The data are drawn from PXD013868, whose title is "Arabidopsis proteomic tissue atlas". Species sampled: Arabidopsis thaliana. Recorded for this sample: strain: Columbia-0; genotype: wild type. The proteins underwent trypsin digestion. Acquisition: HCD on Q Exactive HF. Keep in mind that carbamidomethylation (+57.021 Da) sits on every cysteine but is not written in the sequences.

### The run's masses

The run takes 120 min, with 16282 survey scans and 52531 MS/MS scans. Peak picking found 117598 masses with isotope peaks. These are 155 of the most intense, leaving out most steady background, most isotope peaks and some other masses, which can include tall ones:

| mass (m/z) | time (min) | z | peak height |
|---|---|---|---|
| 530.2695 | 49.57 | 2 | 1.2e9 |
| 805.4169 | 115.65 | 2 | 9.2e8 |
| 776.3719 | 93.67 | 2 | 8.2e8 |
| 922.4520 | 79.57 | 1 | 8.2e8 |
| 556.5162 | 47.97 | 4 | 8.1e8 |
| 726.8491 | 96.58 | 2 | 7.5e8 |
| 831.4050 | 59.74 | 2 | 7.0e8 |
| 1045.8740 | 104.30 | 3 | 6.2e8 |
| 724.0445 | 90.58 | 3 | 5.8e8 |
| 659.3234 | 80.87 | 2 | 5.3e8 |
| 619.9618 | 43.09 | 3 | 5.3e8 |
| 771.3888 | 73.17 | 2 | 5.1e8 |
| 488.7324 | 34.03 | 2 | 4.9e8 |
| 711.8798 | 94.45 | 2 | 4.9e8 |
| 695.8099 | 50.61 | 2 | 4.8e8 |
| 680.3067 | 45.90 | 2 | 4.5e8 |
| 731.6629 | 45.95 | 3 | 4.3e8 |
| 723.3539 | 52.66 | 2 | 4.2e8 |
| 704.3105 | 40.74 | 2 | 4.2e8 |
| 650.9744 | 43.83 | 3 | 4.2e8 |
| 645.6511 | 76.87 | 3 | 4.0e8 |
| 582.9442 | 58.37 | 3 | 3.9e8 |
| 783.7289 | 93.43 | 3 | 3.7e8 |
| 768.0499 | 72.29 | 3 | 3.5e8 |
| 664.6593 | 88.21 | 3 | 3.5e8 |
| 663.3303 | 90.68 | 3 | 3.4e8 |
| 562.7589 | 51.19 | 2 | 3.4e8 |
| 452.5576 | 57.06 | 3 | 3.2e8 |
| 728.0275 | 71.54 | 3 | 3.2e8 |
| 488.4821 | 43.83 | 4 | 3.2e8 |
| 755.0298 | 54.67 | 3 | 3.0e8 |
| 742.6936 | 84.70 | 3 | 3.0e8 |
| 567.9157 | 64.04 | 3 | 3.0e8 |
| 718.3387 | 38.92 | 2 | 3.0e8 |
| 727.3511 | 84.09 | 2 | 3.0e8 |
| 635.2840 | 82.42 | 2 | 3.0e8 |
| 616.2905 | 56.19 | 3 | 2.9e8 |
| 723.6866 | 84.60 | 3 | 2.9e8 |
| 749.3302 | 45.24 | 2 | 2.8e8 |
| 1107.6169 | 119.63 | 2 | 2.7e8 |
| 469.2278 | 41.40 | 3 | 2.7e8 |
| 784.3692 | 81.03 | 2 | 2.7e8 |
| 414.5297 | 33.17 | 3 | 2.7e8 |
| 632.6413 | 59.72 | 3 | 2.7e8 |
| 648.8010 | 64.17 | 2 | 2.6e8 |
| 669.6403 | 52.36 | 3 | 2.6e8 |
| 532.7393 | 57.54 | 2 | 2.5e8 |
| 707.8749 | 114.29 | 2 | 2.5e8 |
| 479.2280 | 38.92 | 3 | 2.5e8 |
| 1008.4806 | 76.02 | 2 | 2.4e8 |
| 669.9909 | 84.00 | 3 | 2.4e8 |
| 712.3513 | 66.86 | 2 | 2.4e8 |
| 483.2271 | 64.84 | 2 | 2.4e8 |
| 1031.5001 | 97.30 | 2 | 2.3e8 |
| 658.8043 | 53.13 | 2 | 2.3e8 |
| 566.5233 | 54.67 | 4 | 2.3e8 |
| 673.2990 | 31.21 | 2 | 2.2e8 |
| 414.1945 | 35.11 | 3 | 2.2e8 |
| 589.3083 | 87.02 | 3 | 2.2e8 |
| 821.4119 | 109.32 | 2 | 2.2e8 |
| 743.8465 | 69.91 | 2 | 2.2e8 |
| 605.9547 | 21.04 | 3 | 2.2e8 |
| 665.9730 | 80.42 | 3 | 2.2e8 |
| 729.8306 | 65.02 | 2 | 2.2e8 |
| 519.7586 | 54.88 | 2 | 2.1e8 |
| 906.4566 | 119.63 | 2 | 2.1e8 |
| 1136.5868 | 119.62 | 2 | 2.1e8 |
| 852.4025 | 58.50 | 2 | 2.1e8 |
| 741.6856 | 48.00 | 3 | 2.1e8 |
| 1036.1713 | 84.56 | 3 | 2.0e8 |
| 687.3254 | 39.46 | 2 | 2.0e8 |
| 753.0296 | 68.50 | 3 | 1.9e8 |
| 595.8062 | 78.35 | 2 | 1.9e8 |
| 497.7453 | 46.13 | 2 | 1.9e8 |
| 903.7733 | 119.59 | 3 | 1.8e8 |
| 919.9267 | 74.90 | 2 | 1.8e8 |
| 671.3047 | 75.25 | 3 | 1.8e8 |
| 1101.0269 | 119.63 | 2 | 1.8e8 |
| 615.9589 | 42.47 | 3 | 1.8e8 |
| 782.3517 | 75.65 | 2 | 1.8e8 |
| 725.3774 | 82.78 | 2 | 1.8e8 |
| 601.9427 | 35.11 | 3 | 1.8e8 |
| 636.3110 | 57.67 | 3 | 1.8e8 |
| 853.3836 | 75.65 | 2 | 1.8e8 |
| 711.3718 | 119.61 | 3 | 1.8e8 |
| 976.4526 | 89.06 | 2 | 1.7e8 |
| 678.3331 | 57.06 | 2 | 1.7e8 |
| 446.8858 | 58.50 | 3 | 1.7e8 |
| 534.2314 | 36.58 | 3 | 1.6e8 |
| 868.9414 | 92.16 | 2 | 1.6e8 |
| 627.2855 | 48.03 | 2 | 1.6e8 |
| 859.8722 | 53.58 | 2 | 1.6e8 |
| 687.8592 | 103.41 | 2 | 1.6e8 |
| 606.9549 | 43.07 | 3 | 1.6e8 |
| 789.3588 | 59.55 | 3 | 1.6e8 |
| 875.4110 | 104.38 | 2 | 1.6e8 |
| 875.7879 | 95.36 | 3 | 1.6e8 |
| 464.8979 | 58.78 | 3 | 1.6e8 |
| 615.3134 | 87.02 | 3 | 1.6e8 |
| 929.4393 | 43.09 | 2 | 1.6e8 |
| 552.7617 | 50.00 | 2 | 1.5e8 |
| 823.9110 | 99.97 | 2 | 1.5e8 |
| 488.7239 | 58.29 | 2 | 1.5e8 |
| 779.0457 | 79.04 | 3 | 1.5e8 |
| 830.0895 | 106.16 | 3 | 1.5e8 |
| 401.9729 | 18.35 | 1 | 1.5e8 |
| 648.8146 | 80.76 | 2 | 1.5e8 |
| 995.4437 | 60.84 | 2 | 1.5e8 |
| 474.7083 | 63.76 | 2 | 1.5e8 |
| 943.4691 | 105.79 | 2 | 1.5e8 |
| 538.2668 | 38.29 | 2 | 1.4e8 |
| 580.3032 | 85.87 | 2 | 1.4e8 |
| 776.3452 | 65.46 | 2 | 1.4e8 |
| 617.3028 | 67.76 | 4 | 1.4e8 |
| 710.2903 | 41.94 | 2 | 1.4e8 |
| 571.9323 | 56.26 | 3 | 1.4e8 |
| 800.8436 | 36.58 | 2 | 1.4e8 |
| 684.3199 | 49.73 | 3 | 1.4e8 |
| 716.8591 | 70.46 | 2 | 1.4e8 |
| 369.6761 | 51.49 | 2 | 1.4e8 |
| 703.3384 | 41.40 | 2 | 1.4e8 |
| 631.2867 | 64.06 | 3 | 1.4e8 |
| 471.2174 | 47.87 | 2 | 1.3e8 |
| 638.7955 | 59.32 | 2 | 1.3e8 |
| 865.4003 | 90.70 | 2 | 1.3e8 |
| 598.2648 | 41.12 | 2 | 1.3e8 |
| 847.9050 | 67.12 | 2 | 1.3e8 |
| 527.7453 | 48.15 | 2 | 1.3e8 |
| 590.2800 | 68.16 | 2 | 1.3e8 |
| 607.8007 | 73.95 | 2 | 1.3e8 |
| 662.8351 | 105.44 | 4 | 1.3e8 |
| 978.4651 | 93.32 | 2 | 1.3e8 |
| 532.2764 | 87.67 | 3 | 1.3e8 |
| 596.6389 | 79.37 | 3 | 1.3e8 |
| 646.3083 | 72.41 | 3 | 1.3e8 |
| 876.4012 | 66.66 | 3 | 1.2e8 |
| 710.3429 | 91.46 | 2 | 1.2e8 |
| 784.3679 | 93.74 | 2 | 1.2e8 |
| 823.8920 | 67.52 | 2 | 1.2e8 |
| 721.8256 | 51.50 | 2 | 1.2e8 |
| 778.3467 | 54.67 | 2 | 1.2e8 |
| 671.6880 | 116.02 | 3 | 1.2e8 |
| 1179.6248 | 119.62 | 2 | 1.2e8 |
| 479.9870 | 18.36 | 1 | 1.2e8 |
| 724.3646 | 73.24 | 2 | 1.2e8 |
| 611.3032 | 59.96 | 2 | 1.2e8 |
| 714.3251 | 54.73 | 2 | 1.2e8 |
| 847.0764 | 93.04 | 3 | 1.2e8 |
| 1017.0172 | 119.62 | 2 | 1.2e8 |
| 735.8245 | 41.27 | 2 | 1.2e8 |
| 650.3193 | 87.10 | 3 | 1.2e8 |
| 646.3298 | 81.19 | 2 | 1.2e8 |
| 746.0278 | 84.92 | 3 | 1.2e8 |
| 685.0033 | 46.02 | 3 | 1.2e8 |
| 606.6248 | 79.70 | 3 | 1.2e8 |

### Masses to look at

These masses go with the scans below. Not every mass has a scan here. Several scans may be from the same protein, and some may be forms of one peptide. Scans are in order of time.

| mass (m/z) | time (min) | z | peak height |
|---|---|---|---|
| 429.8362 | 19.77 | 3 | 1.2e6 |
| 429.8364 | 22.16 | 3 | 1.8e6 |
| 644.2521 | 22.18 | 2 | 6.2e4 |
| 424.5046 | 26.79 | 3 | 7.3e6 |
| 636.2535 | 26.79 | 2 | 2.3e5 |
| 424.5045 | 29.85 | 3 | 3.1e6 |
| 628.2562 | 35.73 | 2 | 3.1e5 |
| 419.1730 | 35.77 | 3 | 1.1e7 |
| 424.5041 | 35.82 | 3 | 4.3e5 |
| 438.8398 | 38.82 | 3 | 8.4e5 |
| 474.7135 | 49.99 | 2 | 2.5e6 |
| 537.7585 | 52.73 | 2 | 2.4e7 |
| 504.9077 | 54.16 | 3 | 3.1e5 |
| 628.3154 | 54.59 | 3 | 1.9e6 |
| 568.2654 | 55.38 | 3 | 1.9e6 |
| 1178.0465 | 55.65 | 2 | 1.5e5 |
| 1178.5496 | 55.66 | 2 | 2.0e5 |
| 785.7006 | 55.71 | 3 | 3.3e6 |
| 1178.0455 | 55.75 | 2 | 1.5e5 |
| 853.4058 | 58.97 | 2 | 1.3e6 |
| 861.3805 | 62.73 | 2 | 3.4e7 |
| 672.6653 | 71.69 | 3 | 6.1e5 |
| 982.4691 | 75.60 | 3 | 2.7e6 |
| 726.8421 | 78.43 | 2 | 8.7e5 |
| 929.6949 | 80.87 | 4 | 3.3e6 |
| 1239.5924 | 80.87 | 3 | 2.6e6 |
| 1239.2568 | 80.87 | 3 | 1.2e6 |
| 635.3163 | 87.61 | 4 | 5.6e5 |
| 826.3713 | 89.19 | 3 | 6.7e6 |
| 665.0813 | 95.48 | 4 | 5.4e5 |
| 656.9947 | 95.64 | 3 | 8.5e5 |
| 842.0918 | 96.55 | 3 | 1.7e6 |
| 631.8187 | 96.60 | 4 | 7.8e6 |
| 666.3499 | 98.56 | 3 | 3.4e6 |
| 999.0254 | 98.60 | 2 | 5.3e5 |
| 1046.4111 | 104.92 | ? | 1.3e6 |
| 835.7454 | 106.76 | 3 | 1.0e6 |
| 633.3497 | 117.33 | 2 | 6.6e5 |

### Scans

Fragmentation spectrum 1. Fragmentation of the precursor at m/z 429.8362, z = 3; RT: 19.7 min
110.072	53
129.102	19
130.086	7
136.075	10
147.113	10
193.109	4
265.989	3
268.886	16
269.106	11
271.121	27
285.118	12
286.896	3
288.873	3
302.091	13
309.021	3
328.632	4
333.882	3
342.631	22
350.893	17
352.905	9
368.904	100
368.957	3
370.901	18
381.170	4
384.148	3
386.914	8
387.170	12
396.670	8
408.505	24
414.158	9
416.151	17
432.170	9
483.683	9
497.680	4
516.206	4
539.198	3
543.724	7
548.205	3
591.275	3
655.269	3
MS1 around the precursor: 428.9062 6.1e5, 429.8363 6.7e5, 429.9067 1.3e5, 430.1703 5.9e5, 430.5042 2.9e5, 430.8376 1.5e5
Labelled peaks: 147.113 = y1, 384.148 = y8³⁺, 269.106 = b2, 432.170 = b3, 285.118 = b4²⁺, 342.631 = b5²⁺, 416.151 = b6²⁺, 497.680 = b7²⁺, 129.102 = y1-H2O, 130.086 = y1-NH3, 414.158 = b3-H2O, 408.505 = precursor-CH4SO³⁺, 110.072 = imm. H, 136.075 = imm. Y
Proposed peptide: HMYHDM[Oxidation]YM[Oxidation]K
Assignment confidence: 99%
Source protein: Large ribosomal subunit protein eL19y (RPL19C, P49693) (or a close relative)

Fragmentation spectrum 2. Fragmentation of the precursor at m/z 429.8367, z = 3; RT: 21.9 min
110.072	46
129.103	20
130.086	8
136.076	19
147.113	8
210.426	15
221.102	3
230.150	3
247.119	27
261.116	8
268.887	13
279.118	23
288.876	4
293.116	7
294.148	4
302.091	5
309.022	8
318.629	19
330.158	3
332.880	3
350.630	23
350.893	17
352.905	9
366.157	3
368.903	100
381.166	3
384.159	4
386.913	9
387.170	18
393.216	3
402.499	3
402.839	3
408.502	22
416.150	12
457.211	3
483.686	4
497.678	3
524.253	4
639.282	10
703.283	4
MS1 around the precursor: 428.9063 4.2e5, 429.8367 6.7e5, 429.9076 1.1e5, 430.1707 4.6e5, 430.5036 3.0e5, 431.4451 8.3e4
The same precursor as scan 1, but 2 min later. A modification may sit on another residue here, which would move the fragments between the two sites. Recurring here: that scan's b6²⁺, b7²⁺ and y1.
Labelled peaks: 147.113 = y1, 294.148 = y2, 457.211 = y3, 703.283 = y5, 293.116 = b4²⁺, 350.630 = b5²⁺, 416.150 = b6²⁺, 497.678 = b7²⁺, 129.103 = y1-H2O, 130.086 = y1-NH3, 230.150 = y2-CH4SO, 393.216 = y3-CH4SO, 524.253 = y4-CH4SO, 639.282 = y5-CH4SO, 221.102 = b2-CH4SO, 408.502 = precursor-CH4SO³⁺, 110.072 = imm. H, 136.076 = imm. Y
Proposed peptide: HM[Oxidation]YHDMYM[Oxidation]K
Assignment confidence: 99%
Source protein: Large ribosomal subunit protein eL19y (RPL19C, P49693) (or a close relative)

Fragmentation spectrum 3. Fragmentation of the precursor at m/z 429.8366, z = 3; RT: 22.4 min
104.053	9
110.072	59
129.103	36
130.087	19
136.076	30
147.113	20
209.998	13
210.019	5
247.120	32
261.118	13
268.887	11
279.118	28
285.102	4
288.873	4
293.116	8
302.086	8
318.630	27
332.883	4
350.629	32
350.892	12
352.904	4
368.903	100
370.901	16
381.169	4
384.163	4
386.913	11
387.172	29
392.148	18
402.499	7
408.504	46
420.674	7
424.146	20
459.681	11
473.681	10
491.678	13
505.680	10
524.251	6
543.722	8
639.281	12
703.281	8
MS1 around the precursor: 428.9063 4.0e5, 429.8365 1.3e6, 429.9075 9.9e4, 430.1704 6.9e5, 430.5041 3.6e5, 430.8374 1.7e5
The same precursor as scan 2. A modification may sit on another residue here, which would move the fragments between the two sites. Shared peaks include scan 2's b4²⁺, b5²⁺, y1 and y5.
Labelled peaks: 147.113 = y1, 703.281 = y5, 420.674 = y6²⁺, 285.102 = b2, 293.116 = b4²⁺, 350.629 = b5²⁺, 424.146 = b6²⁺, 505.680 = b7²⁺, 129.103 = y1-H2O, 130.087 = y1-NH3, 639.281 = y5-CH4SO, 408.504 = precursor-CH4SO³⁺, 104.053 = imm. M, 110.072 = imm. H, 136.076 = imm. Y
Proposed peptide: HM[Oxidation]YHDM[Oxidation]YMK
Assignment confidence: 95%
Source protein: Large ribosomal subunit protein eL19y (RPL19C, P49693) (or a close relative)

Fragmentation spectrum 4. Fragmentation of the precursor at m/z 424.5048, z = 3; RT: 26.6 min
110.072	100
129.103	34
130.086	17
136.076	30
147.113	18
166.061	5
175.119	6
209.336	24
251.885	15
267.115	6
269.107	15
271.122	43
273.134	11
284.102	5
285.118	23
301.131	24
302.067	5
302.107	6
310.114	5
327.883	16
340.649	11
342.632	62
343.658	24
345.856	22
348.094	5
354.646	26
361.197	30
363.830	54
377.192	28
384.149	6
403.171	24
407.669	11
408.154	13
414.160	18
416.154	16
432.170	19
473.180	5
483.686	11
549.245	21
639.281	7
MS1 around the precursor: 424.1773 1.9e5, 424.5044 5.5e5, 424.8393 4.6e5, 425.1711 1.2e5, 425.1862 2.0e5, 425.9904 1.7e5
Compared with scan 1, the neutral mass is about 15.99 Da lighter. Recurring here: scan 1's b2, b3, b4²⁺, b5²⁺ and y1. Moved by the same mass, divided by the ion's charge: scan 1's b6²⁺ to 408.154.
Labelled peaks: 147.113 = y1, 269.107 = b2, 432.170 = b3, 285.118 = b4²⁺, 342.632 = b5²⁺, 408.154 = b6²⁺, 129.103 = y1-H2O, 130.086 = y1-NH3, 639.281 = y5-CH4SO, 414.160 = b3-H2O, 403.171 = precursor-CH4SO³⁺, 416.154 = int. YHD, 110.072 = imm. H, 136.076 = imm. Y
Proposed peptide: HMYHDMYM[Oxidation]K
Assignment confidence: 50%
Next best: HMYHDM[Oxidation]YMK (45%)
Too few site-determining ions to place the modification firmly.
Source protein: Large ribosomal subunit protein eL19y (RPL19C, P49693) (or a close relative)

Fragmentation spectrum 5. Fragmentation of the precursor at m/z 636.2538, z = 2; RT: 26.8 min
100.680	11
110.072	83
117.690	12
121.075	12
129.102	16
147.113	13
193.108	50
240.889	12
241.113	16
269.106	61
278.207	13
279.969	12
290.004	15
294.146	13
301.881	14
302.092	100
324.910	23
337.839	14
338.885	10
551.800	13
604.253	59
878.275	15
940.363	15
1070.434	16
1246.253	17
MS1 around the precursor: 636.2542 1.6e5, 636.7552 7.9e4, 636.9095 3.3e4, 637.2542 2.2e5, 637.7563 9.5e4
Labelled peaks: 147.113 = y1, 294.146 = y2, 269.106 = b2, 129.102 = y1-H2O, 241.113 = a2, 604.253 = precursor-CH4SO²⁺, 110.072 = imm. H
Proposed peptide: HMYHDMYM[Oxidation]K
Assignment confidence: 80%
Next best: HMYHDM[Oxidation]YMK (5%)
Too few site-determining ions to place the modification firmly.
Source protein: Large ribosomal subunit protein eL19y (RPL19C, P49693) (or a close relative)

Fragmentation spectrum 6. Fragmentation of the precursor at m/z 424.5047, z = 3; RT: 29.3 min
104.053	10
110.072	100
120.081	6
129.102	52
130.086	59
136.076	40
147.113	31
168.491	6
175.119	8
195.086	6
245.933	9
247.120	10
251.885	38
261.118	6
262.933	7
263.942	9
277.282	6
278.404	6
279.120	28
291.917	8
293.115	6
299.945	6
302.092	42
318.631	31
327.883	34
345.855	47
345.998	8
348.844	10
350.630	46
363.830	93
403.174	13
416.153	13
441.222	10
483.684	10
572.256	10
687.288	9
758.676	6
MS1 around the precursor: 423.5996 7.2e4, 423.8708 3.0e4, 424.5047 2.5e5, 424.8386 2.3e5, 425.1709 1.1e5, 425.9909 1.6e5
Compared with scan 3, the neutral mass is about 16.00 Da lighter. Recurring here: scan 3's b4²⁺, b5²⁺ and y1. Shifted by that mass, divided by the ion's charge: scan 3's b6²⁺ to 416.153, y5 to 687.288.
Labelled peaks: 147.113 = y1, 441.222 = y3, 572.256 = y4, 687.288 = y5, 293.115 = b4²⁺, 350.630 = b5²⁺, 416.153 = b6²⁺, 129.102 = y1-H2O, 130.086 = y1-NH3, 403.174 = precursor-CH4SO³⁺, 104.053 = imm. M, 110.072 = imm. H, 136.076 = imm. Y
Proposed peptide: HM[Oxidation]YHDMYMK
Assignment confidence: 98%
Source protein: Large ribosomal subunit protein eL19y (RPL19C, P49693) (or a close relative)

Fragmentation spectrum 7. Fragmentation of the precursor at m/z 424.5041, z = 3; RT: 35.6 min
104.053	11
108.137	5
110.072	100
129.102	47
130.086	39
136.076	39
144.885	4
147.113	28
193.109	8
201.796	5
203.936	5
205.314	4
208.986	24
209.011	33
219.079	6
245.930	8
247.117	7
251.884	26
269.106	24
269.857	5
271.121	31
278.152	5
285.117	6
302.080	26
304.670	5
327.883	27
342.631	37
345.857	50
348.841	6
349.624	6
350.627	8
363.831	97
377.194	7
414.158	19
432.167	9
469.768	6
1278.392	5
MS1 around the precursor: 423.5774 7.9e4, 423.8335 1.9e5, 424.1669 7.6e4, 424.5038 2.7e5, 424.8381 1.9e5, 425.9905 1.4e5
Compared with scan 1, this peptide measures about 16.00 Da lighter. The peaks in common include that scan's b2, b3, b4²⁺, b5²⁺ and y1.
Labelled peaks: 147.113 = y1, 278.152 = y2, 269.106 = b2, 432.167 = b3, 285.117 = b4²⁺, 342.631 = b5²⁺, 129.102 = y1-H2O, 130.086 = y1-NH3, 414.158 = b3-H2O, 104.053 = imm. M, 110.072 = imm. H, 136.076 = imm. Y
Proposed peptide: HMYHDM[Oxidation]YMK
Assignment confidence: 95%
Source protein: Large ribosomal subunit protein eL19y (RPL19C, P49693) (or a close relative)

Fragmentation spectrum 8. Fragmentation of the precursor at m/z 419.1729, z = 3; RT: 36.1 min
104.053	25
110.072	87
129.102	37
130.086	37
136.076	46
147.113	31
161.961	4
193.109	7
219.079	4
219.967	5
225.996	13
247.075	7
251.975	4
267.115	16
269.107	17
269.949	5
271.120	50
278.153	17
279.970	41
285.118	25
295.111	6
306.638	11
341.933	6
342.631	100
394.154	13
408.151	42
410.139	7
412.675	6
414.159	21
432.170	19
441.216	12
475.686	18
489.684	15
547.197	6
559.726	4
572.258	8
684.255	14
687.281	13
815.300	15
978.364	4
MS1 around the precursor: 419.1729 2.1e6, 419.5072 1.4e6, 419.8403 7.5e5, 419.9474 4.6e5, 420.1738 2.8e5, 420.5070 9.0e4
Against scan 7, this peptide measures about 15.99 Da lighter. Recurring here: scan 7's b2, b3, b4²⁺, b5²⁺, y1 and y2.
Labelled peaks: 147.113 = y1, 278.153 = y2, 441.216 = y3, 572.258 = y4, 687.281 = y5, 412.675 = y6²⁺, 559.726 = y8²⁺, 269.107 = b2, 432.170 = b3, 285.118 = b4²⁺, 684.255 = b5, 342.631 = b5²⁺, 815.300 = b6, 408.151 = b6²⁺, 978.364 = b7, 489.684 = b7²⁺, 129.102 = y1-H2O, 130.086 = y1-NH3, 414.159 = b3-H2O, 219.079 = int. DM-CO, 247.075 = int. DM, 267.115 = int. MY-CO, 295.111 = int. MY, 410.139 = int. DMY, 547.197 = int. MYHD, 104.053 = imm. M, 110.072 = imm. H, 136.076 = imm. Y
Proposed peptide: HMYHDMYMK
Assignment confidence: 99%
Source protein: Large ribosomal subunit protein eL19y (RPL19C, P49693) (or a close relative)

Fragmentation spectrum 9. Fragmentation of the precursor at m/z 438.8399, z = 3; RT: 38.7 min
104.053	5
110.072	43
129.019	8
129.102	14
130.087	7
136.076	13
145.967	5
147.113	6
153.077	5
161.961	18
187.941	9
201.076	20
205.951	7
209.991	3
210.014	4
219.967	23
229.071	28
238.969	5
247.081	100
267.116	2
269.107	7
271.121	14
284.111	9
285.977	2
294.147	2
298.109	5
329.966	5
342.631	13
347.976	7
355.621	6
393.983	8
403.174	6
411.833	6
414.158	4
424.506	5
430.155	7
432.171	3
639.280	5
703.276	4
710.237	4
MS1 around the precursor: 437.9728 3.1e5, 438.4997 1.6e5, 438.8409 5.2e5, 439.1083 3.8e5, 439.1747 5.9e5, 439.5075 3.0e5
Labelled peaks: no assignments
Proposed peptide: no confident match

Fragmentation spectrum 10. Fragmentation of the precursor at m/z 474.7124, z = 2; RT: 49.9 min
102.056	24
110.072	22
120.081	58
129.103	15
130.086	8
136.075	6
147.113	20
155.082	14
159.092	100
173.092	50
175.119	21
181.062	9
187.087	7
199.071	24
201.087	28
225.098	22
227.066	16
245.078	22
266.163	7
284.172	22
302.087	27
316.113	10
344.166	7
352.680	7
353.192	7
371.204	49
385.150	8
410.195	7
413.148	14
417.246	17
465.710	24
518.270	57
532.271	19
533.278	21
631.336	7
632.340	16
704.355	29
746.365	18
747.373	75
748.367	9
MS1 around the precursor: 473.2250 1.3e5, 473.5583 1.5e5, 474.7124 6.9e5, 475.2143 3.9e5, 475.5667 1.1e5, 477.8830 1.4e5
Labelled peaks: 147.113 = y1, 284.172 = y2, 371.204 = y3, 518.270 = y4, 704.355 = y5, 352.680 = y5²⁺, 410.195 = y6²⁺, 245.078 = b2, 129.103 = y1-H2O, 130.086 = y1-NH3, 266.163 = y2-H2O, 353.192 = y3-H2O, 344.166 = y5-NH3²⁺, 227.066 = b2-H2O, 413.148 = b3-H2O, 102.056 = a1, 465.710 = precursor-H2O²⁺, 225.098 = int. SH, 110.072 = imm. H, 120.081 = imm. F, 159.092 = imm. W
Proposed peptide: EDWFSHK
Assignment confidence: 99%
Source protein: Ubiquitin-like protease family profile domain-containing protein (C24_LOCUS15072, A0A5S9XJT7)

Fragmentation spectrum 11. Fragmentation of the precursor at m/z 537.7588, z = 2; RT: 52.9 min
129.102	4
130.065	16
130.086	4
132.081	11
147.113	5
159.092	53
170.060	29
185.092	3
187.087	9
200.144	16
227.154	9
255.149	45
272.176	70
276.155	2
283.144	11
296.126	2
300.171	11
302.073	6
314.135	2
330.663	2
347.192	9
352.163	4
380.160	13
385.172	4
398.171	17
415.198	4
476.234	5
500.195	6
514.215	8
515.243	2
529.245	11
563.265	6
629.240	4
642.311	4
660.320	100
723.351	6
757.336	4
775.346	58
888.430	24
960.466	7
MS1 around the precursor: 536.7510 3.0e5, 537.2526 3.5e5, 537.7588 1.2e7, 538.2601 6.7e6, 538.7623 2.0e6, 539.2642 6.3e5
Labelled peaks: 147.113 = y1, 276.155 = y2, 347.192 = y3, 476.234 = y4, 563.265 = y5, 660.320 = y6, 330.663 = y6²⁺, 775.346 = y7, 888.430 = y8, 300.171 = b2, 415.198 = b3, 129.102 = y1-H2O, 130.086 = y1-NH3, 642.311 = y6-H2O, 757.336 = y7-H2O, 272.176 = a2, 529.245 = precursor-NH3²⁺, 185.092 = int. PS, 296.126 = int. PSE-H2O, 314.135 = int. PSE, 385.172 = int. PSEA, 514.215 = int. PSEAE, 159.092 = imm. W
Proposed peptide: WLDPSEAEK
Assignment confidence: 99%
Source protein: Signal peptidase complex subunit 1 (At2g22425, Q944J0)

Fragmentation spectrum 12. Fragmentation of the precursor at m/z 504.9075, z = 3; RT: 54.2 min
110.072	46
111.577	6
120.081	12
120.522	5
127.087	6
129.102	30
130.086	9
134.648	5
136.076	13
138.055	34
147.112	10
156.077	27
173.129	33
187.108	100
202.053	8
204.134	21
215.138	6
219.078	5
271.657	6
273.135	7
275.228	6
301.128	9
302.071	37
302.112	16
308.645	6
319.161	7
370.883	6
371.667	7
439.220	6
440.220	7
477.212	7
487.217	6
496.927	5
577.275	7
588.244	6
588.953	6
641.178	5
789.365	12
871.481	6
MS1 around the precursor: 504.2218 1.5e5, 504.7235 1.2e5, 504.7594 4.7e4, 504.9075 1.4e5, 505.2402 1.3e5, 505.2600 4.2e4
Labelled peaks: no assignments
Proposed peptide: no peptide assigned

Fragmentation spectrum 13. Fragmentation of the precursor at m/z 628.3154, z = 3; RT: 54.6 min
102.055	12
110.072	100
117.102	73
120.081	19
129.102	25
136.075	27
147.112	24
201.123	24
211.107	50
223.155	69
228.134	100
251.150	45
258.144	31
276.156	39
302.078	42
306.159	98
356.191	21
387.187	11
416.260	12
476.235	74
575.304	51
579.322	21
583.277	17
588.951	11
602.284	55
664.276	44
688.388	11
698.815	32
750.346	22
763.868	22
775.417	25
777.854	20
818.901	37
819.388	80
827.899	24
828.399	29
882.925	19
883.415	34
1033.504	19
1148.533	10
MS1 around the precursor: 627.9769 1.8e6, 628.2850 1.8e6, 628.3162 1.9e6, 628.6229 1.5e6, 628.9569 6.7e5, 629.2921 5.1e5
Labelled peaks: 147.112 = y1, 276.156 = y2, 476.235 = y4, 575.304 = y5, 688.388 = y6, 775.417 = y7, 1033.504 = y9, 1148.533 = y10, 763.868 = y13²⁺, 827.899 = y14²⁺, 228.134 = b2, 356.191 = b3, 129.102 = y1-H2O, 258.144 = y2-H2O, 387.187 = y3-H2O, 698.815 = y12-NH3²⁺, 818.901 = y14-H2O²⁺, 819.388 = y14-NH3²⁺, 882.925 = y15-H2O²⁺, 883.415 = y15-NH3²⁺, 211.107 = b2-NH3, 579.322 = b5-H2O, 201.123 = int. SL, 102.055 = imm. E, 110.072 = imm. H, 828.399 = y14²⁺ M+1
Proposed peptide: VQQLQHDEESLVAEEK as its M+1 isotope
Assignment confidence: 99%
Source protein: Mitochondrial ATP synthase D chain-related protein (At2g38580, Q682E1)

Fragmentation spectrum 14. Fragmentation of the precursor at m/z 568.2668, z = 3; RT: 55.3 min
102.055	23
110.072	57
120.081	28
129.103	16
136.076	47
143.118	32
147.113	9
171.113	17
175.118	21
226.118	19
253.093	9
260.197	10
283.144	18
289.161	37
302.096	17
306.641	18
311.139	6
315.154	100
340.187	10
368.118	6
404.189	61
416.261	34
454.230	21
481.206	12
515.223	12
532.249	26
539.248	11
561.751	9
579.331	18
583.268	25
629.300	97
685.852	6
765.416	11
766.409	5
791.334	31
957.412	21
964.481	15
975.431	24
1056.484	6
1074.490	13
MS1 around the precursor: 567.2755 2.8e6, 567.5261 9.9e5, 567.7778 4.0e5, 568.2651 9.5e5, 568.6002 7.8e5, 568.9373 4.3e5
Labelled peaks: 175.118 = y1, 289.161 = y3, 404.189 = y4, 532.249 = y5, 629.300 = y6, 315.154 = y6²⁺, 311.139 = b2, 539.248 = b4, 791.334 = b6, 975.431 = b8, 1074.490 = b9, 515.223 = y5-NH3, 306.641 = y6-NH3²⁺, 957.412 = b8-H2O, 1056.484 = b9-H2O, 283.144 = a2, 226.118 = int. PQ, 253.093 = int. DH, 368.118 = int. DHD, 481.206 = int. LDHD, 110.072 = imm. H, 120.081 = imm. F, 136.076 = imm. Y
Proposed peptide: FYLDHDPSVPQN[Deamidated]GGR
Assignment confidence: 99%
Source protein: Uncharacterized protein At1g76660 (At1g76660, Q9SRE5)

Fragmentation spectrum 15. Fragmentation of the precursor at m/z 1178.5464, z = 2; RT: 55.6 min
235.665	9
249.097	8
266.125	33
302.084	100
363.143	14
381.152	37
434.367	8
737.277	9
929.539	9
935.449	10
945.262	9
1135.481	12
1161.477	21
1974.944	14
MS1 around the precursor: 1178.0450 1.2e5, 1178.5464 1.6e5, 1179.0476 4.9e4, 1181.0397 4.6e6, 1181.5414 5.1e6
Labelled peaks: 935.449 = y9, 1974.944 = y19, 266.125 = b2, 381.152 = b3, 249.097 = b2-NH3, 363.143 = b3-H2O
Proposed peptide: HQDPVLEGEASEQPATGGTEFR as its M+1 isotope
Assignment confidence: 60%
Source protein: hypothetical protein (AT9943_LOCUS7649, A0A7G2EBP1), if the peptide is right

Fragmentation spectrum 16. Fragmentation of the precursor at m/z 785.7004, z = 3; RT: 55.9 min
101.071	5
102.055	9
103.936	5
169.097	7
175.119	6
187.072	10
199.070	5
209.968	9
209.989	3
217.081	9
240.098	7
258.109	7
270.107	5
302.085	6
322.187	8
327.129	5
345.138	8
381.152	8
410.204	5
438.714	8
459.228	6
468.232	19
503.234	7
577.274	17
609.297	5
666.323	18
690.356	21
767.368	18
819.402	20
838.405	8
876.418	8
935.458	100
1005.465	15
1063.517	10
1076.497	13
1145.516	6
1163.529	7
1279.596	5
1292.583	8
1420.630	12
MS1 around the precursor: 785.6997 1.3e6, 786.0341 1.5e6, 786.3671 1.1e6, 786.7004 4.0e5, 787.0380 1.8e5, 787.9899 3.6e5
Labelled peaks: 175.119 = y1, 322.187 = y2, 609.297 = y5, 666.323 = y6, 767.368 = y7, 838.405 = y8, 935.458 = y9, 468.232 = y9²⁺, 1063.517 = y10, 1279.596 = y12, 381.152 = b3, 577.274 = b5, 690.356 = b6, 819.402 = b7, 410.204 = b7²⁺, 876.418 = b8, 438.714 = b8²⁺, 1005.465 = b9, 503.234 = b9²⁺, 1076.497 = b10, 1163.529 = b11, 1292.583 = b12, 1420.630 = b13, 459.228 = y9-H2O²⁺, 1145.516 = b11-H2O, 169.097 = int. PA, 187.072 = int. EG, 199.070 = int. SE-H2O, 217.081 = int. SE, 240.098 = int. EQ-H2O, 258.109 = int. EQ, 327.129 = int. SEQ-H2O, 345.138 = int. SEQ, 101.071 = imm. Q, 102.055 = imm. E
Proposed peptide: HQDPVLEGEASEQPATGGTEFR
Assignment confidence: 99%
Source protein: hypothetical protein (AT9943_LOCUS7649, A0A7G2EBP1)

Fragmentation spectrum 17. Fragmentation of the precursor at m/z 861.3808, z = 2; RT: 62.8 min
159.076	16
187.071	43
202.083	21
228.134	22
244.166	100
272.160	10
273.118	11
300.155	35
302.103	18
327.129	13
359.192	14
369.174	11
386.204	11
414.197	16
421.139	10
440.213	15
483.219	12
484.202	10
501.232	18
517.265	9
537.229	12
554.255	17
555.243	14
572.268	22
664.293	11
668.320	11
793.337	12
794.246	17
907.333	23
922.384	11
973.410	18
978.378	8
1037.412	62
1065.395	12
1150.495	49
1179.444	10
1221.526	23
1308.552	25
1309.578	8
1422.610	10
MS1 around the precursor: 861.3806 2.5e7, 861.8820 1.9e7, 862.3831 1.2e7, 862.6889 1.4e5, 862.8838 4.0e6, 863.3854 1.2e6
Labelled peaks: 244.166 = y2, 359.192 = y3, 517.265 = y5, 664.293 = y6, 793.337 = y7, 922.384 = y8, 1037.412 = y9, 1150.495 = y10, 1221.526 = y11, 1308.552 = y12, 1422.610 = y13, 187.071 = b2, 300.155 = b3, 414.197 = b4, 501.232 = b5, 572.268 = b6, 973.410 = y9-CH4SO, 483.219 = b5-H2O, 484.202 = b5-NH3, 554.255 = b6-H2O, 555.243 = b6-NH3, 668.320 = b7-NH3, 159.076 = a2, 272.160 = a3, 386.204 = a4, 202.083 = int. NS, 228.134 = int. LN, 273.118 = int. NSA, 421.139 = int. M[Oxidation]SAD
Proposed peptide: DALNSAIDEEM[Oxidation]SADPK
Assignment confidence: 99%
Source protein: Pyruvate dehydrogenase E1 component subunit beta-1, mitochondrial (PDH2, Q38799)

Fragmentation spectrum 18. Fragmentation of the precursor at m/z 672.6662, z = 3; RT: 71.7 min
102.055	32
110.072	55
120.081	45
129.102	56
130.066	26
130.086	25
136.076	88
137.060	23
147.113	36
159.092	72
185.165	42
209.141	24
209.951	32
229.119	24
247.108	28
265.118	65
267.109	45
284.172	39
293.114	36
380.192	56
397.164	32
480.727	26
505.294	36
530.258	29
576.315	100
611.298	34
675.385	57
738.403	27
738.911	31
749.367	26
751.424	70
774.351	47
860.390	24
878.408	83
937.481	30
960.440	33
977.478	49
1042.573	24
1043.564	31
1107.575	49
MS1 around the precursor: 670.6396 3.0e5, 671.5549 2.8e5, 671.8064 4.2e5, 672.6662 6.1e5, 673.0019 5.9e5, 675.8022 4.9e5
Labelled peaks: 147.113 = y1, 284.172 = y2, 751.424 = y6, 937.481 = y8, 267.109 = b2, 380.192 = b3, 576.315 = b5, 675.385 = b6, 774.351 = b13²⁺, 129.102 = y1-H2O, 130.086 = y1-NH3, 102.055 = imm. E, 110.072 = imm. H, 159.092 = imm. W
Proposed peptide: HELPVVNCEDAPWALHK as its M+1 isotope
Assignment confidence: 99%
Source protein: THO complex subunit 5B (THO5B, F4K4J0)

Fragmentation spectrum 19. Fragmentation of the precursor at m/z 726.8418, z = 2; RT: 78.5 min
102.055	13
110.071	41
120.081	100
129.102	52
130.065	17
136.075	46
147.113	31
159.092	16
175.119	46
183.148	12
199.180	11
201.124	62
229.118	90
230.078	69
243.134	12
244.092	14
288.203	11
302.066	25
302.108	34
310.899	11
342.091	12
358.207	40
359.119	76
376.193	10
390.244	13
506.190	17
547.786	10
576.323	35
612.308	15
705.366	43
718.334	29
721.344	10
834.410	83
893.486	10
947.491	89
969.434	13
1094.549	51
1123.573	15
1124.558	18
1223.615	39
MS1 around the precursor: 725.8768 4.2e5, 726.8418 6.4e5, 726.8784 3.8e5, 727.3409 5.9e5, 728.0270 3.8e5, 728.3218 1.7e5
Labelled peaks: 175.119 = y1, 390.244 = y3, 576.323 = y4, 705.366 = y5, 834.410 = y6, 947.491 = y7, 1094.549 = y8, 547.786 = y8²⁺, 1223.615 = y9, 612.308 = y9²⁺, 230.078 = b2, 359.119 = b3, 506.190 = b4, 342.091 = b3-NH3, 718.334 = precursor-NH3²⁺, 243.134 = int. LE, 244.092 = int. NE, 102.055 = imm. E, 120.081 = imm. F, 159.092 = imm. W
Proposed peptide: DNEFLEEWSKR
Assignment confidence: 99%
Source protein: At1g30300 (At1g30300, Q6NNG9)

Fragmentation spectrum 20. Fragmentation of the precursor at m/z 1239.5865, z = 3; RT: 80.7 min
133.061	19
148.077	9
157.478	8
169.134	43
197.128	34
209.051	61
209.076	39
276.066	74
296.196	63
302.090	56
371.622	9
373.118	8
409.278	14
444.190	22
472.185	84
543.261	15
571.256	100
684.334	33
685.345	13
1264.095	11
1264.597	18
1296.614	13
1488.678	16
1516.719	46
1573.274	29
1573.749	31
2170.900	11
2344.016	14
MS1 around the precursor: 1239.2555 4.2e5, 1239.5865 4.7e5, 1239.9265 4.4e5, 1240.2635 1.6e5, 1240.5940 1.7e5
Labelled peaks: 1264.095 = y25²⁺, 1516.719 = y30²⁺, 1573.274 = y31²⁺, 276.066 = b2, 373.118 = b3, 472.185 = b4, 571.256 = b5, 684.334 = b6, 444.190 = a4, 543.261 = a5, 169.134 = int. PV-CO, 197.128 = int. PV, 296.196 = int. PVV, 1264.597 = y25²⁺ M+1
Proposed peptide: DCPVVIGGDYITTESGTGLVHTAPGHGQEDYATGLK as its M+1 isotope
Assignment confidence: 40%
Next best: DCPVVIGGDYITTESGTGLVHTAPGHGQ[Deamidated]EDYATGLK (15%)
The 1 Da shift has two readings: isotope or deamidation.
Source protein: Isoleucine--tRNA ligase, chloroplastic/mitochondrial (OVA2, Q8RXK8), if the peptide is right

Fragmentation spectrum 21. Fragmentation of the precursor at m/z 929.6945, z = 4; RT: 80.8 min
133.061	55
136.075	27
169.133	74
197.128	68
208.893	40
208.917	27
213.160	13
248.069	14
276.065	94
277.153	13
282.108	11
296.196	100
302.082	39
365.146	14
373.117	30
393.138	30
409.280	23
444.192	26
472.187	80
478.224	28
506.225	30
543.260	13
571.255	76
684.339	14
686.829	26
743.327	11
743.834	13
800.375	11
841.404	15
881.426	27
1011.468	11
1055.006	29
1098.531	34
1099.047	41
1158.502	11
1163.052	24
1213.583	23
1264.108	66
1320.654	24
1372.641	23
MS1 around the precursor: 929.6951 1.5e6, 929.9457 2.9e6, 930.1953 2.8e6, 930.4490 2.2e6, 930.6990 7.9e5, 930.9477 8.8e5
Labelled peaks: 1372.641 = y13, 686.829 = y13²⁺, 841.404 = y16²⁺, 1098.531 = y22²⁺, 1163.052 = y23²⁺, 1213.583 = y24²⁺, 1264.108 = y25²⁺, 1320.654 = y26²⁺, 276.065 = b2, 373.117 = b3, 472.187 = b4, 571.255 = b5, 684.339 = b6, 248.069 = a2, 444.192 = a4, 543.260 = a5, 169.133 = int. PV-CO, 197.128 = int. PV, 213.160 = int. VI, 277.153 = int. YI, 296.196 = int. PVV, 393.138 = int. GGDY, 409.280 = int. PVVI, 136.075 = imm. Y
Proposed peptide: DCPVVIGGDYITTESGTGLVHTAPGHGQEDYATGLK
Assignment confidence: 90%
Source protein: Isoleucine--tRNA ligase, chloroplastic/mitochondrial (OVA2, Q8RXK8)

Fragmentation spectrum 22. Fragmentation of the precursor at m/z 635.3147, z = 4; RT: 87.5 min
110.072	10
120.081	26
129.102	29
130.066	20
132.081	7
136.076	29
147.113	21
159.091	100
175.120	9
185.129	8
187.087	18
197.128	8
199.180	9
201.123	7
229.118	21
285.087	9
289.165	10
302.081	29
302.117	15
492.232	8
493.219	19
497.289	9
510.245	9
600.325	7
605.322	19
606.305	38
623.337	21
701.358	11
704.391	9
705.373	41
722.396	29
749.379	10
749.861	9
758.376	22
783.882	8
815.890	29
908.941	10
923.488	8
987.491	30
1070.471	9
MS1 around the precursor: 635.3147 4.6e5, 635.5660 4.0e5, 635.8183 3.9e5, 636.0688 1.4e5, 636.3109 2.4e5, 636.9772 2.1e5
Labelled peaks: 147.113 = y1, 749.379 = y7, 987.491 = y9, 600.325 = y11²⁺, 701.358 = y13²⁺, 758.376 = y14²⁺, 815.890 = y15²⁺, 510.245 = b4, 722.396 = b6, 129.102 = y1-H2O, 923.488 = y9-CH4SO, 749.861 = y14-NH3²⁺, 492.232 = b4-H2O, 493.219 = b4-NH3, 605.322 = b5-H2O, 606.305 = b5-NH3, 704.391 = b6-H2O, 705.373 = b6-NH3, 201.123 = int. VT, 229.118 = int. DL, 497.289 = int. HFIV, 110.072 = imm. H, 120.081 = imm. F, 159.091 = imm. W
Proposed peptide: QPHFIVWDNSDLVTHEVM[Oxidation]GGLK
Assignment confidence: 90%
Source protein: Glycerol-3-phosphate dehydrogenase [NAD(+)] GPDHC1, cytosolic (GPDHC1, O22216)

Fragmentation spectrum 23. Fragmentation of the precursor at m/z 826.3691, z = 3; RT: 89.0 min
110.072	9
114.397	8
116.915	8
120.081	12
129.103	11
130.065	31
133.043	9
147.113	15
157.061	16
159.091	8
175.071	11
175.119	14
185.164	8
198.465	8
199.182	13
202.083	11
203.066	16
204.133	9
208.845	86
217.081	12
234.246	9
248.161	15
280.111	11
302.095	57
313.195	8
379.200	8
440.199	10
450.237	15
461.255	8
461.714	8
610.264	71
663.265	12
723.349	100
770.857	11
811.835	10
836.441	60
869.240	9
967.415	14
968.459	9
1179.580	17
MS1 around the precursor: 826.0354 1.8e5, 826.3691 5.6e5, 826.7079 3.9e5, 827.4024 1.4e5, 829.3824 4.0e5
Labelled peaks: 147.113 = y1, 248.161 = y2, 379.200 = y3, 450.237 = y4, 610.264 = y5, 723.349 = y6, 836.441 = y7, 1179.580 = y10, 203.066 = b2, 967.415 = b9, 129.103 = y1-H2O, 811.835 = b15-H2O²⁺, 175.071 = a2, 202.083 = int. NS, 217.081 = int. TD, 110.072 = imm. H, 133.043 = imm. C(cam)
Proposed peptide: SDPTDHNSINSEDDLLLCAMTK as its M+1 isotope
Assignment confidence: 80%
Next best: SDPTDHNSIN[Deamidated]SEDDLLLCAMTK (10%)
The 1 Da shift has two readings: isotope or deamidation.
Source protein: Transducin family protein / WD-40 repeat family protein (TMS, Q9FFF8)

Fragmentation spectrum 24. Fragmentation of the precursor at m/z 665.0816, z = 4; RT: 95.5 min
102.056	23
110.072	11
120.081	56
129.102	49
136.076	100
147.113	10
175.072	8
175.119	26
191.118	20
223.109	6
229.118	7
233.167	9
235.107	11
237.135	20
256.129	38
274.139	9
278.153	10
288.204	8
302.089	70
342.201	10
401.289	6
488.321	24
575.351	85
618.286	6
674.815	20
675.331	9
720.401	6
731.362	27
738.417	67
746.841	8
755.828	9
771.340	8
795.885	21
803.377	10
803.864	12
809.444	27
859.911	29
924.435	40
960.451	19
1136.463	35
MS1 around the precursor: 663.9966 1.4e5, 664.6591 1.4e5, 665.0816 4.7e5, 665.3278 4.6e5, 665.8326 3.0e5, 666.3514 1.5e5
Labelled peaks: 175.119 = y1, 288.204 = y2, 401.289 = y3, 488.321 = y4, 575.351 = y5, 738.417 = y6, 809.444 = y7, 237.135 = b2, 618.286 = b10²⁺, 674.815 = b11²⁺, 731.362 = b12²⁺, 795.885 = b13²⁺, 859.911 = b14²⁺, 924.435 = b15²⁺, 720.401 = y6-H2O, 175.072 = int. SS, 235.107 = int. AY, 102.056 = imm. E, 110.072 = imm. H, 136.076 = imm. Y
Proposed peptide: VHNEM[Oxidation]ETQIHLIEQEAYSSILR as its M+1 isotope
Assignment confidence: 98%
Source protein: Protein EMSY-LIKE 3 (EML3, F4K2F0)

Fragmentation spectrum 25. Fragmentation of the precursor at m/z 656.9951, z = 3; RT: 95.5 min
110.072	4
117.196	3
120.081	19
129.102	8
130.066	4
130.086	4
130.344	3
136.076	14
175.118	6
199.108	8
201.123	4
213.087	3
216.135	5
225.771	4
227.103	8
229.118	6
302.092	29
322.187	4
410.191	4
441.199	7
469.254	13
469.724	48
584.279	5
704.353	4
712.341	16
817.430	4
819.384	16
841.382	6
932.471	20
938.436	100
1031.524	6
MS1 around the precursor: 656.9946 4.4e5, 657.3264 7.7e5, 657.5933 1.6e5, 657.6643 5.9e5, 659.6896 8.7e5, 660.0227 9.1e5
Labelled peaks: 175.118 = y1, 322.187 = y2, 469.254 = y3, 584.279 = y4, 712.341 = y5, 841.382 = y6, 938.436 = y7, 469.724 = y7²⁺, 216.135 = b2, 704.353 = b6, 819.384 = b7, 410.191 = b7²⁺, 932.471 = b8, 1031.524 = b9, 199.108 = b2-NH3, 201.123 = int. DI-CO, 213.087 = int. PD, 227.103 = int. PE, 229.118 = int. DI, 441.199 = int. PDID, 120.081 = imm. F, 136.076 = imm. Y
Proposed peptide: SKYPDIDLVPEQDFFR
Assignment confidence: 99%
Source protein: THO complex subunit 5B (THO5B, F4K4J0)

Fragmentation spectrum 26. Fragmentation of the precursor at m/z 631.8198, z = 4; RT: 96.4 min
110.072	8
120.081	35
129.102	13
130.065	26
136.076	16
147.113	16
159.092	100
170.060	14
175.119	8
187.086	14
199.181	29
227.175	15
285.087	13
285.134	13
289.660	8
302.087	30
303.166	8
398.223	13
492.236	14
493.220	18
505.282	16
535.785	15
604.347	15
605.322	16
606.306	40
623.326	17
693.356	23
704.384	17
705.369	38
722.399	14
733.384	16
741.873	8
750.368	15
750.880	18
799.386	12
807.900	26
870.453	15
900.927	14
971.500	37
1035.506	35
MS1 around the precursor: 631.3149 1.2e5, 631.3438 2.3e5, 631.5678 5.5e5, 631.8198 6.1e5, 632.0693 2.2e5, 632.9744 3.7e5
Labelled peaks: 147.113 = y1, 505.282 = y5, 604.347 = y6, 733.384 = y7, 870.453 = y8, 971.500 = y9, 535.785 = y10²⁺, 693.356 = y13²⁺, 750.368 = y14²⁺, 807.900 = y15²⁺, 900.927 = y16²⁺, 623.326 = b5, 722.399 = b6, 129.102 = y1-H2O, 741.873 = y14-NH3²⁺, 799.386 = y15-NH3²⁺, 492.236 = b4-H2O, 493.220 = b4-NH3, 605.322 = b5-H2O, 606.306 = b5-NH3, 303.166 = b5-H2O²⁺, 704.384 = b6-H2O, 705.369 = b6-NH3, 285.134 = int. HF, 110.072 = imm. H, 120.081 = imm. F, 159.092 = imm. W
Proposed peptide: QPHFIVWDNSDLVTHEVMGGLK as its M+2 isotope
Assignment confidence: 99%
Source protein: Glycerol-3-phosphate dehydrogenase [NAD(+)] GPDHC1, cytosolic (GPDHC1, O22216)

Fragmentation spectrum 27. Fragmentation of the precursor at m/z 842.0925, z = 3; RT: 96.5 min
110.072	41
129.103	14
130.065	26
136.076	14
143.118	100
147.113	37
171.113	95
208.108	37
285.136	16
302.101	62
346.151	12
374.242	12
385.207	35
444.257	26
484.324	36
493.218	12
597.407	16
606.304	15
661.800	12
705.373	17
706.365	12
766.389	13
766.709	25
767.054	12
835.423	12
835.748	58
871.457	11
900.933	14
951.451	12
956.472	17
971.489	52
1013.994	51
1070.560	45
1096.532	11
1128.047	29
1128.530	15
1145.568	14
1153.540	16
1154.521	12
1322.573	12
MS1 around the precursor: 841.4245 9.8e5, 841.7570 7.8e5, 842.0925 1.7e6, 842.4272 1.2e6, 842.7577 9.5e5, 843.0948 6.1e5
Labelled peaks: 147.113 = y1, 374.242 = y4, 971.489 = y9, 1070.560 = y10, 900.933 = y16²⁺, 766.389 = y20³⁺, 129.103 = y1-H2O, 208.108 = b2-H2O, 346.151 = b3-NH3, 493.218 = b4-NH3, 606.304 = b5-NH3, 705.373 = b6-NH3, 1322.573 = b11-NH3, 661.800 = b11-NH3²⁺, 951.451 = b16-NH3²⁺, 835.423 = precursor-H2O³⁺, 835.748 = precursor-NH3³⁺, 110.072 = imm. H
Proposed peptide: QPHFIVWDNSDLVTHEVMGGLK as its M+2 isotope
Assignment confidence: 55%
Source protein: Glycerol-3-phosphate dehydrogenase [NAD(+)] GPDHC1, cytosolic (GPDHC1, O22216), if the peptide is right

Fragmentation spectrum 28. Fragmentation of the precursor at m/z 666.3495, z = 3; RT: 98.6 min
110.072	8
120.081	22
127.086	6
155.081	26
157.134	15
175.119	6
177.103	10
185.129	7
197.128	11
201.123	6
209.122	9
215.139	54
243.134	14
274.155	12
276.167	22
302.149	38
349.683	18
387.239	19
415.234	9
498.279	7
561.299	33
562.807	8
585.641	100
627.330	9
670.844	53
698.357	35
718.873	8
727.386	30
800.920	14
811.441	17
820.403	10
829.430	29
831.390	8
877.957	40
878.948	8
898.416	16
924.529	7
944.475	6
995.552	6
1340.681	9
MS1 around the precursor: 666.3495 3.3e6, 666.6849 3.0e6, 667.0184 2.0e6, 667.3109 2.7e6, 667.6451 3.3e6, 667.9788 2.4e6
Labelled peaks: 175.119 = y1, 276.167 = y2, 561.299 = y5, 698.357 = y6, 349.683 = y6²⁺, 811.441 = y7, 924.529 = y8, 562.807 = y10²⁺, 627.330 = y11²⁺, 1340.681 = y12, 670.844 = y12²⁺, 727.386 = y13²⁺, 800.920 = y14²⁺, 829.430 = y15²⁺, 877.957 = y16²⁺, 585.641 = y16³⁺, 243.134 = b2, 718.873 = b13²⁺, 215.139 = a2, 127.086 = int. PG-CO, 155.081 = int. PG, 157.134 = int. AL-CO, 185.129 = int. AL, 201.123 = int. IS, 302.149 = int. PGF, 415.234 = int. LPGF, 110.072 = imm. H, 120.081 = imm. F
Proposed peptide: ELPGFISEEALLHGVETR
Assignment confidence: 99%
Source protein: Geranyl geranyl reductase 2 (T10C21.70, Q9SUH4)

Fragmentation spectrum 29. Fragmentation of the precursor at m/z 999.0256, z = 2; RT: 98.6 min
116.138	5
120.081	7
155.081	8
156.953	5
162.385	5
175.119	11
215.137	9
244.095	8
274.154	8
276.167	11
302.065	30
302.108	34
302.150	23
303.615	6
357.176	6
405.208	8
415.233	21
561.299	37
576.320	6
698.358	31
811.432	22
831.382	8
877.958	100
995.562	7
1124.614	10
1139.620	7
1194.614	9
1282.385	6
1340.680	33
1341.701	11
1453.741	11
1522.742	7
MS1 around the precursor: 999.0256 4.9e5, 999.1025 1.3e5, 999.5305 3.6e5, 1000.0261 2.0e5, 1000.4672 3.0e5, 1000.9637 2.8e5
Same neutral mass as scan 28, in a different charge state and at about the same time. Shared peaks include that scan's y1, y2, y5, y6, y7, y12 and y16²⁺.
Labelled peaks: 175.119 = y1, 276.167 = y2, 405.208 = y3, 561.299 = y5, 698.358 = y6, 811.432 = y7, 995.562 = y9, 1124.614 = y10, 1340.680 = y12, 877.958 = y16²⁺, 215.137 = a2, 155.081 = int. PG, 302.150 = int. PGF, 415.233 = int. LPGF, 120.081 = imm. F
Proposed peptide: ELPGFISEEALLHGVETR
Assignment confidence: 90%
Source protein: Geranyl geranyl reductase 2 (T10C21.70, Q9SUH4)

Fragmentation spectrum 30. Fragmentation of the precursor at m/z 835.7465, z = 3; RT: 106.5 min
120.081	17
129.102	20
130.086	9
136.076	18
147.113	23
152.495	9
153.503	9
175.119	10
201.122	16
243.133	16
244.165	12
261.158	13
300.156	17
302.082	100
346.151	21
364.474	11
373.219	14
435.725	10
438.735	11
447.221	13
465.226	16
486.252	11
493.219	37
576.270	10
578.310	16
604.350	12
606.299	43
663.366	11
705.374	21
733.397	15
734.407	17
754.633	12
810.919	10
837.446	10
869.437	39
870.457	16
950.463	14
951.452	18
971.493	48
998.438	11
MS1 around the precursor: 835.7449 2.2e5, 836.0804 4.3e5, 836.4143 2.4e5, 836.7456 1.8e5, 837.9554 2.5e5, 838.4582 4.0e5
Labelled peaks: 147.113 = y1, 604.350 = y6, 733.397 = y7, 870.457 = y8, 435.725 = y8²⁺, 971.493 = y9, 486.252 = y9²⁺, 950.463 = y17²⁺, 346.151 = b3, 493.219 = b4, 606.299 = b5, 705.374 = b6, 951.452 = b16²⁺, 129.102 = y1-H2O, 130.086 = y1-NH3, 465.226 = a4, 578.310 = a5, 201.122 = int. VT, 261.158 = int. FI, 120.081 = imm. F
Proposed peptide: [Gln->pyro-Glu]-QPHFIVWDNSDLVTHEVMGGLK
Assignment confidence: 90%
Source protein: Glycerol-3-phosphate dehydrogenase [NAD(+)] GPDHC1, cytosolic (GPDHC1, O22216)

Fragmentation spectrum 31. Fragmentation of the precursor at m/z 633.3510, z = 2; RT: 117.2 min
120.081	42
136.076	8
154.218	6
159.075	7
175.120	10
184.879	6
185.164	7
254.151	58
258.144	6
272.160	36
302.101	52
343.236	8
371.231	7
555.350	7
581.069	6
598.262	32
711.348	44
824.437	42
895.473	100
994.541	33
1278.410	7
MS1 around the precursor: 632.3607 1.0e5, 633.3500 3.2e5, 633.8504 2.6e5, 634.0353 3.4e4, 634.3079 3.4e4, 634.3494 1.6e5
Labelled peaks: 175.120 = y1, 598.262 = y4, 711.348 = y5, 824.437 = y6, 895.473 = y7, 994.541 = y8, 159.075 = b2, 272.160 = b3, 371.231 = b4, 555.350 = b6, 254.151 = b3-H2O, 343.236 = a4, 136.076 = imm. Y
Proposed peptide: ASLVALLEYMR
Assignment confidence: 99%
Source protein: Tubulin-folding cofactor D (TFCD, Q8L5R3)

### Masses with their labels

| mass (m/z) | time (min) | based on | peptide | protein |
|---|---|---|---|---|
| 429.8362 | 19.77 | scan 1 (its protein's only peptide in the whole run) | HMYHDM[Oxidation]YM[Oxidation]K | RPL19C (or a close relative) (rests on one peptide) |
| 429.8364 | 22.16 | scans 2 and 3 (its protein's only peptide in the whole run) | HM[Oxidation]YHDMYM[Oxidation]K | RPL19C (or a close relative) (rests on one peptide) |
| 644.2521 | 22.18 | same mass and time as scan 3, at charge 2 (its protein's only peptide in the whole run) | HM[Oxidation]YHDM[Oxidation]YMK | RPL19C (or a close relative) (rests on one peptide) |
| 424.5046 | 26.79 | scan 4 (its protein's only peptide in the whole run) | HMYHDMYM[Oxidation]K (site uncertain) | RPL19C (or a close relative) (rests on one peptide) |
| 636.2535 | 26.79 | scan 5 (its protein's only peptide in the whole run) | HMYHDMYM[Oxidation]K (site uncertain) | RPL19C (or a close relative) (rests on one peptide) |
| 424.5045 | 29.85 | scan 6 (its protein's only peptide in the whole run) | HM[Oxidation]YHDMYMK | RPL19C (or a close relative) (rests on one peptide) |
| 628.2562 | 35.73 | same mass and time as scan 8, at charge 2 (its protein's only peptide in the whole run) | HMYHDMYMK | RPL19C (or a close relative) (rests on one peptide) |
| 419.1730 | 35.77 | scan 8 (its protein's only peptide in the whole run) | HMYHDMYMK | RPL19C (or a close relative) (rests on one peptide) |
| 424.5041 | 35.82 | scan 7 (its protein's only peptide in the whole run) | HMYHDM[Oxidation]YMK | RPL19C (or a close relative) (rests on one peptide) |
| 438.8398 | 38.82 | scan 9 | not assigned | - |
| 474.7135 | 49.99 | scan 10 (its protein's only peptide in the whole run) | EDWFSHK | Ubiquitin-like protease family profile domain-containing protein (A0A5S9XJT7) (rests on one peptide) |
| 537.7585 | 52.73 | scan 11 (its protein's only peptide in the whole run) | WLDPSEAEK | At2g22425 (rests on one peptide) |
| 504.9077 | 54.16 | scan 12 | not assigned | - |
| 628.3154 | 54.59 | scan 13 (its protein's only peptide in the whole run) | VQQLQHDEESLVAEEK as its M+1 isotope | Mitochondrial ATP synthase D chain-related protein (Q682E1) (rests on one peptide) |
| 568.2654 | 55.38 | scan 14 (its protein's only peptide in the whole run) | FYLDHDPSVPQN[Deamidated]GGR | At1g76660 (rests on one peptide) |
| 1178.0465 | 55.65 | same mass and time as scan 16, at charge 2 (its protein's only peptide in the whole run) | HQDPVLEGEASEQPATGGTEFR | hypothetical protein (A0A7G2EBP1) (rests on one peptide) |
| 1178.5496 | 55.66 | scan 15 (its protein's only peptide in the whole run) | HQDPVLEGEASEQPATGGTEFR as its M+1 isotope (uncertain) | hypothetical protein (A0A7G2EBP1), if the peptide is right (rests on one peptide) |
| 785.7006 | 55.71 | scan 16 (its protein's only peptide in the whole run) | HQDPVLEGEASEQPATGGTEFR | hypothetical protein (A0A7G2EBP1) (rests on one peptide) |
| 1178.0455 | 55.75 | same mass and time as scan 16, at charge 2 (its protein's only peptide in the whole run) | HQDPVLEGEASEQPATGGTEFR | hypothetical protein (A0A7G2EBP1) (rests on one peptide) |
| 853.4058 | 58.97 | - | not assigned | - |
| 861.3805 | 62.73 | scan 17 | DALNSAIDEEM[Oxidation]SADPK | PDH2 |
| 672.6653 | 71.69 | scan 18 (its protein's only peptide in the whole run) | HELPVVNCEDAPWALHK as its M+1 isotope | THO5B (rests on one peptide) |
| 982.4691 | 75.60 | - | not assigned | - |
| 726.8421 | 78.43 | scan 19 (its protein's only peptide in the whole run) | DNEFLEEWSKR | At1g30300 (Q6NNG9) (rests on one peptide) |
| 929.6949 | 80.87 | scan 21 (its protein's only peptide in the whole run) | DCPVVIGGDYITTESGTGLVHTAPGHGQEDYATGLK | OVA2 (rests on one peptide) |
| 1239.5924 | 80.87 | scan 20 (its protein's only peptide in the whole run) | DCPVVIGGDYITTESGTGLVHTAPGHGQEDYATGLK as its M+1 isotope (only a guess) | OVA2, if the peptide is right (rests on one peptide) |
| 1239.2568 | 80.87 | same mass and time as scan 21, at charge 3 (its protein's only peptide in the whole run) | DCPVVIGGDYITTESGTGLVHTAPGHGQEDYATGLK | OVA2 (rests on one peptide) |
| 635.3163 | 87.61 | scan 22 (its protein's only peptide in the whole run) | QPHFIVWDNSDLVTHEVM[Oxidation]GGLK | GPDHC1 (rests on one peptide) |
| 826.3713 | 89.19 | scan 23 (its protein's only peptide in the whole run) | SDPTDHNSINSEDDLLLCAMTK as its M+1 isotope (uncertain) | TMS (rests on one peptide) |
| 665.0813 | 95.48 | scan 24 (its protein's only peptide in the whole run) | VHNEM[Oxidation]ETQIHLIEQEAYSSILR as its M+1 isotope | EML3 (rests on one peptide) |
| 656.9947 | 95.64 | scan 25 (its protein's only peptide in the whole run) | SKYPDIDLVPEQDFFR | THO5B (rests on one peptide) |
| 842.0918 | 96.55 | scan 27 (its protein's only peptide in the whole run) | QPHFIVWDNSDLVTHEVMGGLK as its M+2 isotope (uncertain) | GPDHC1, if the peptide is right (rests on one peptide) |
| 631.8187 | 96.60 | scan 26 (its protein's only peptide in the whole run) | QPHFIVWDNSDLVTHEVMGGLK as its M+2 isotope | GPDHC1 (rests on one peptide) |
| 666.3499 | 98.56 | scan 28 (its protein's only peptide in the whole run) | ELPGFISEEALLHGVETR | T10C21.70 (rests on one peptide) |
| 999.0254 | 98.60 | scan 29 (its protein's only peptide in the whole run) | ELPGFISEEALLHGVETR | T10C21.70 (rests on one peptide) |
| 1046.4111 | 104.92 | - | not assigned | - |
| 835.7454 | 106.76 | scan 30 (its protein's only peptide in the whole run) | [Gln->pyro-Glu]-QPHFIVWDNSDLVTHEVMGGLK | GPDHC1 (rests on one peptide) |
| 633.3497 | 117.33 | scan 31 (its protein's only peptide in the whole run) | ASLVALLEYMR | TFCD (rests on one peptide) |

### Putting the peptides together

- Scans 18 and 25: 2 peptides of THO complex subunit 5B (THO5B, F4K4J0). These scans cover residues 136-151 and 498-514 of its 819 residues.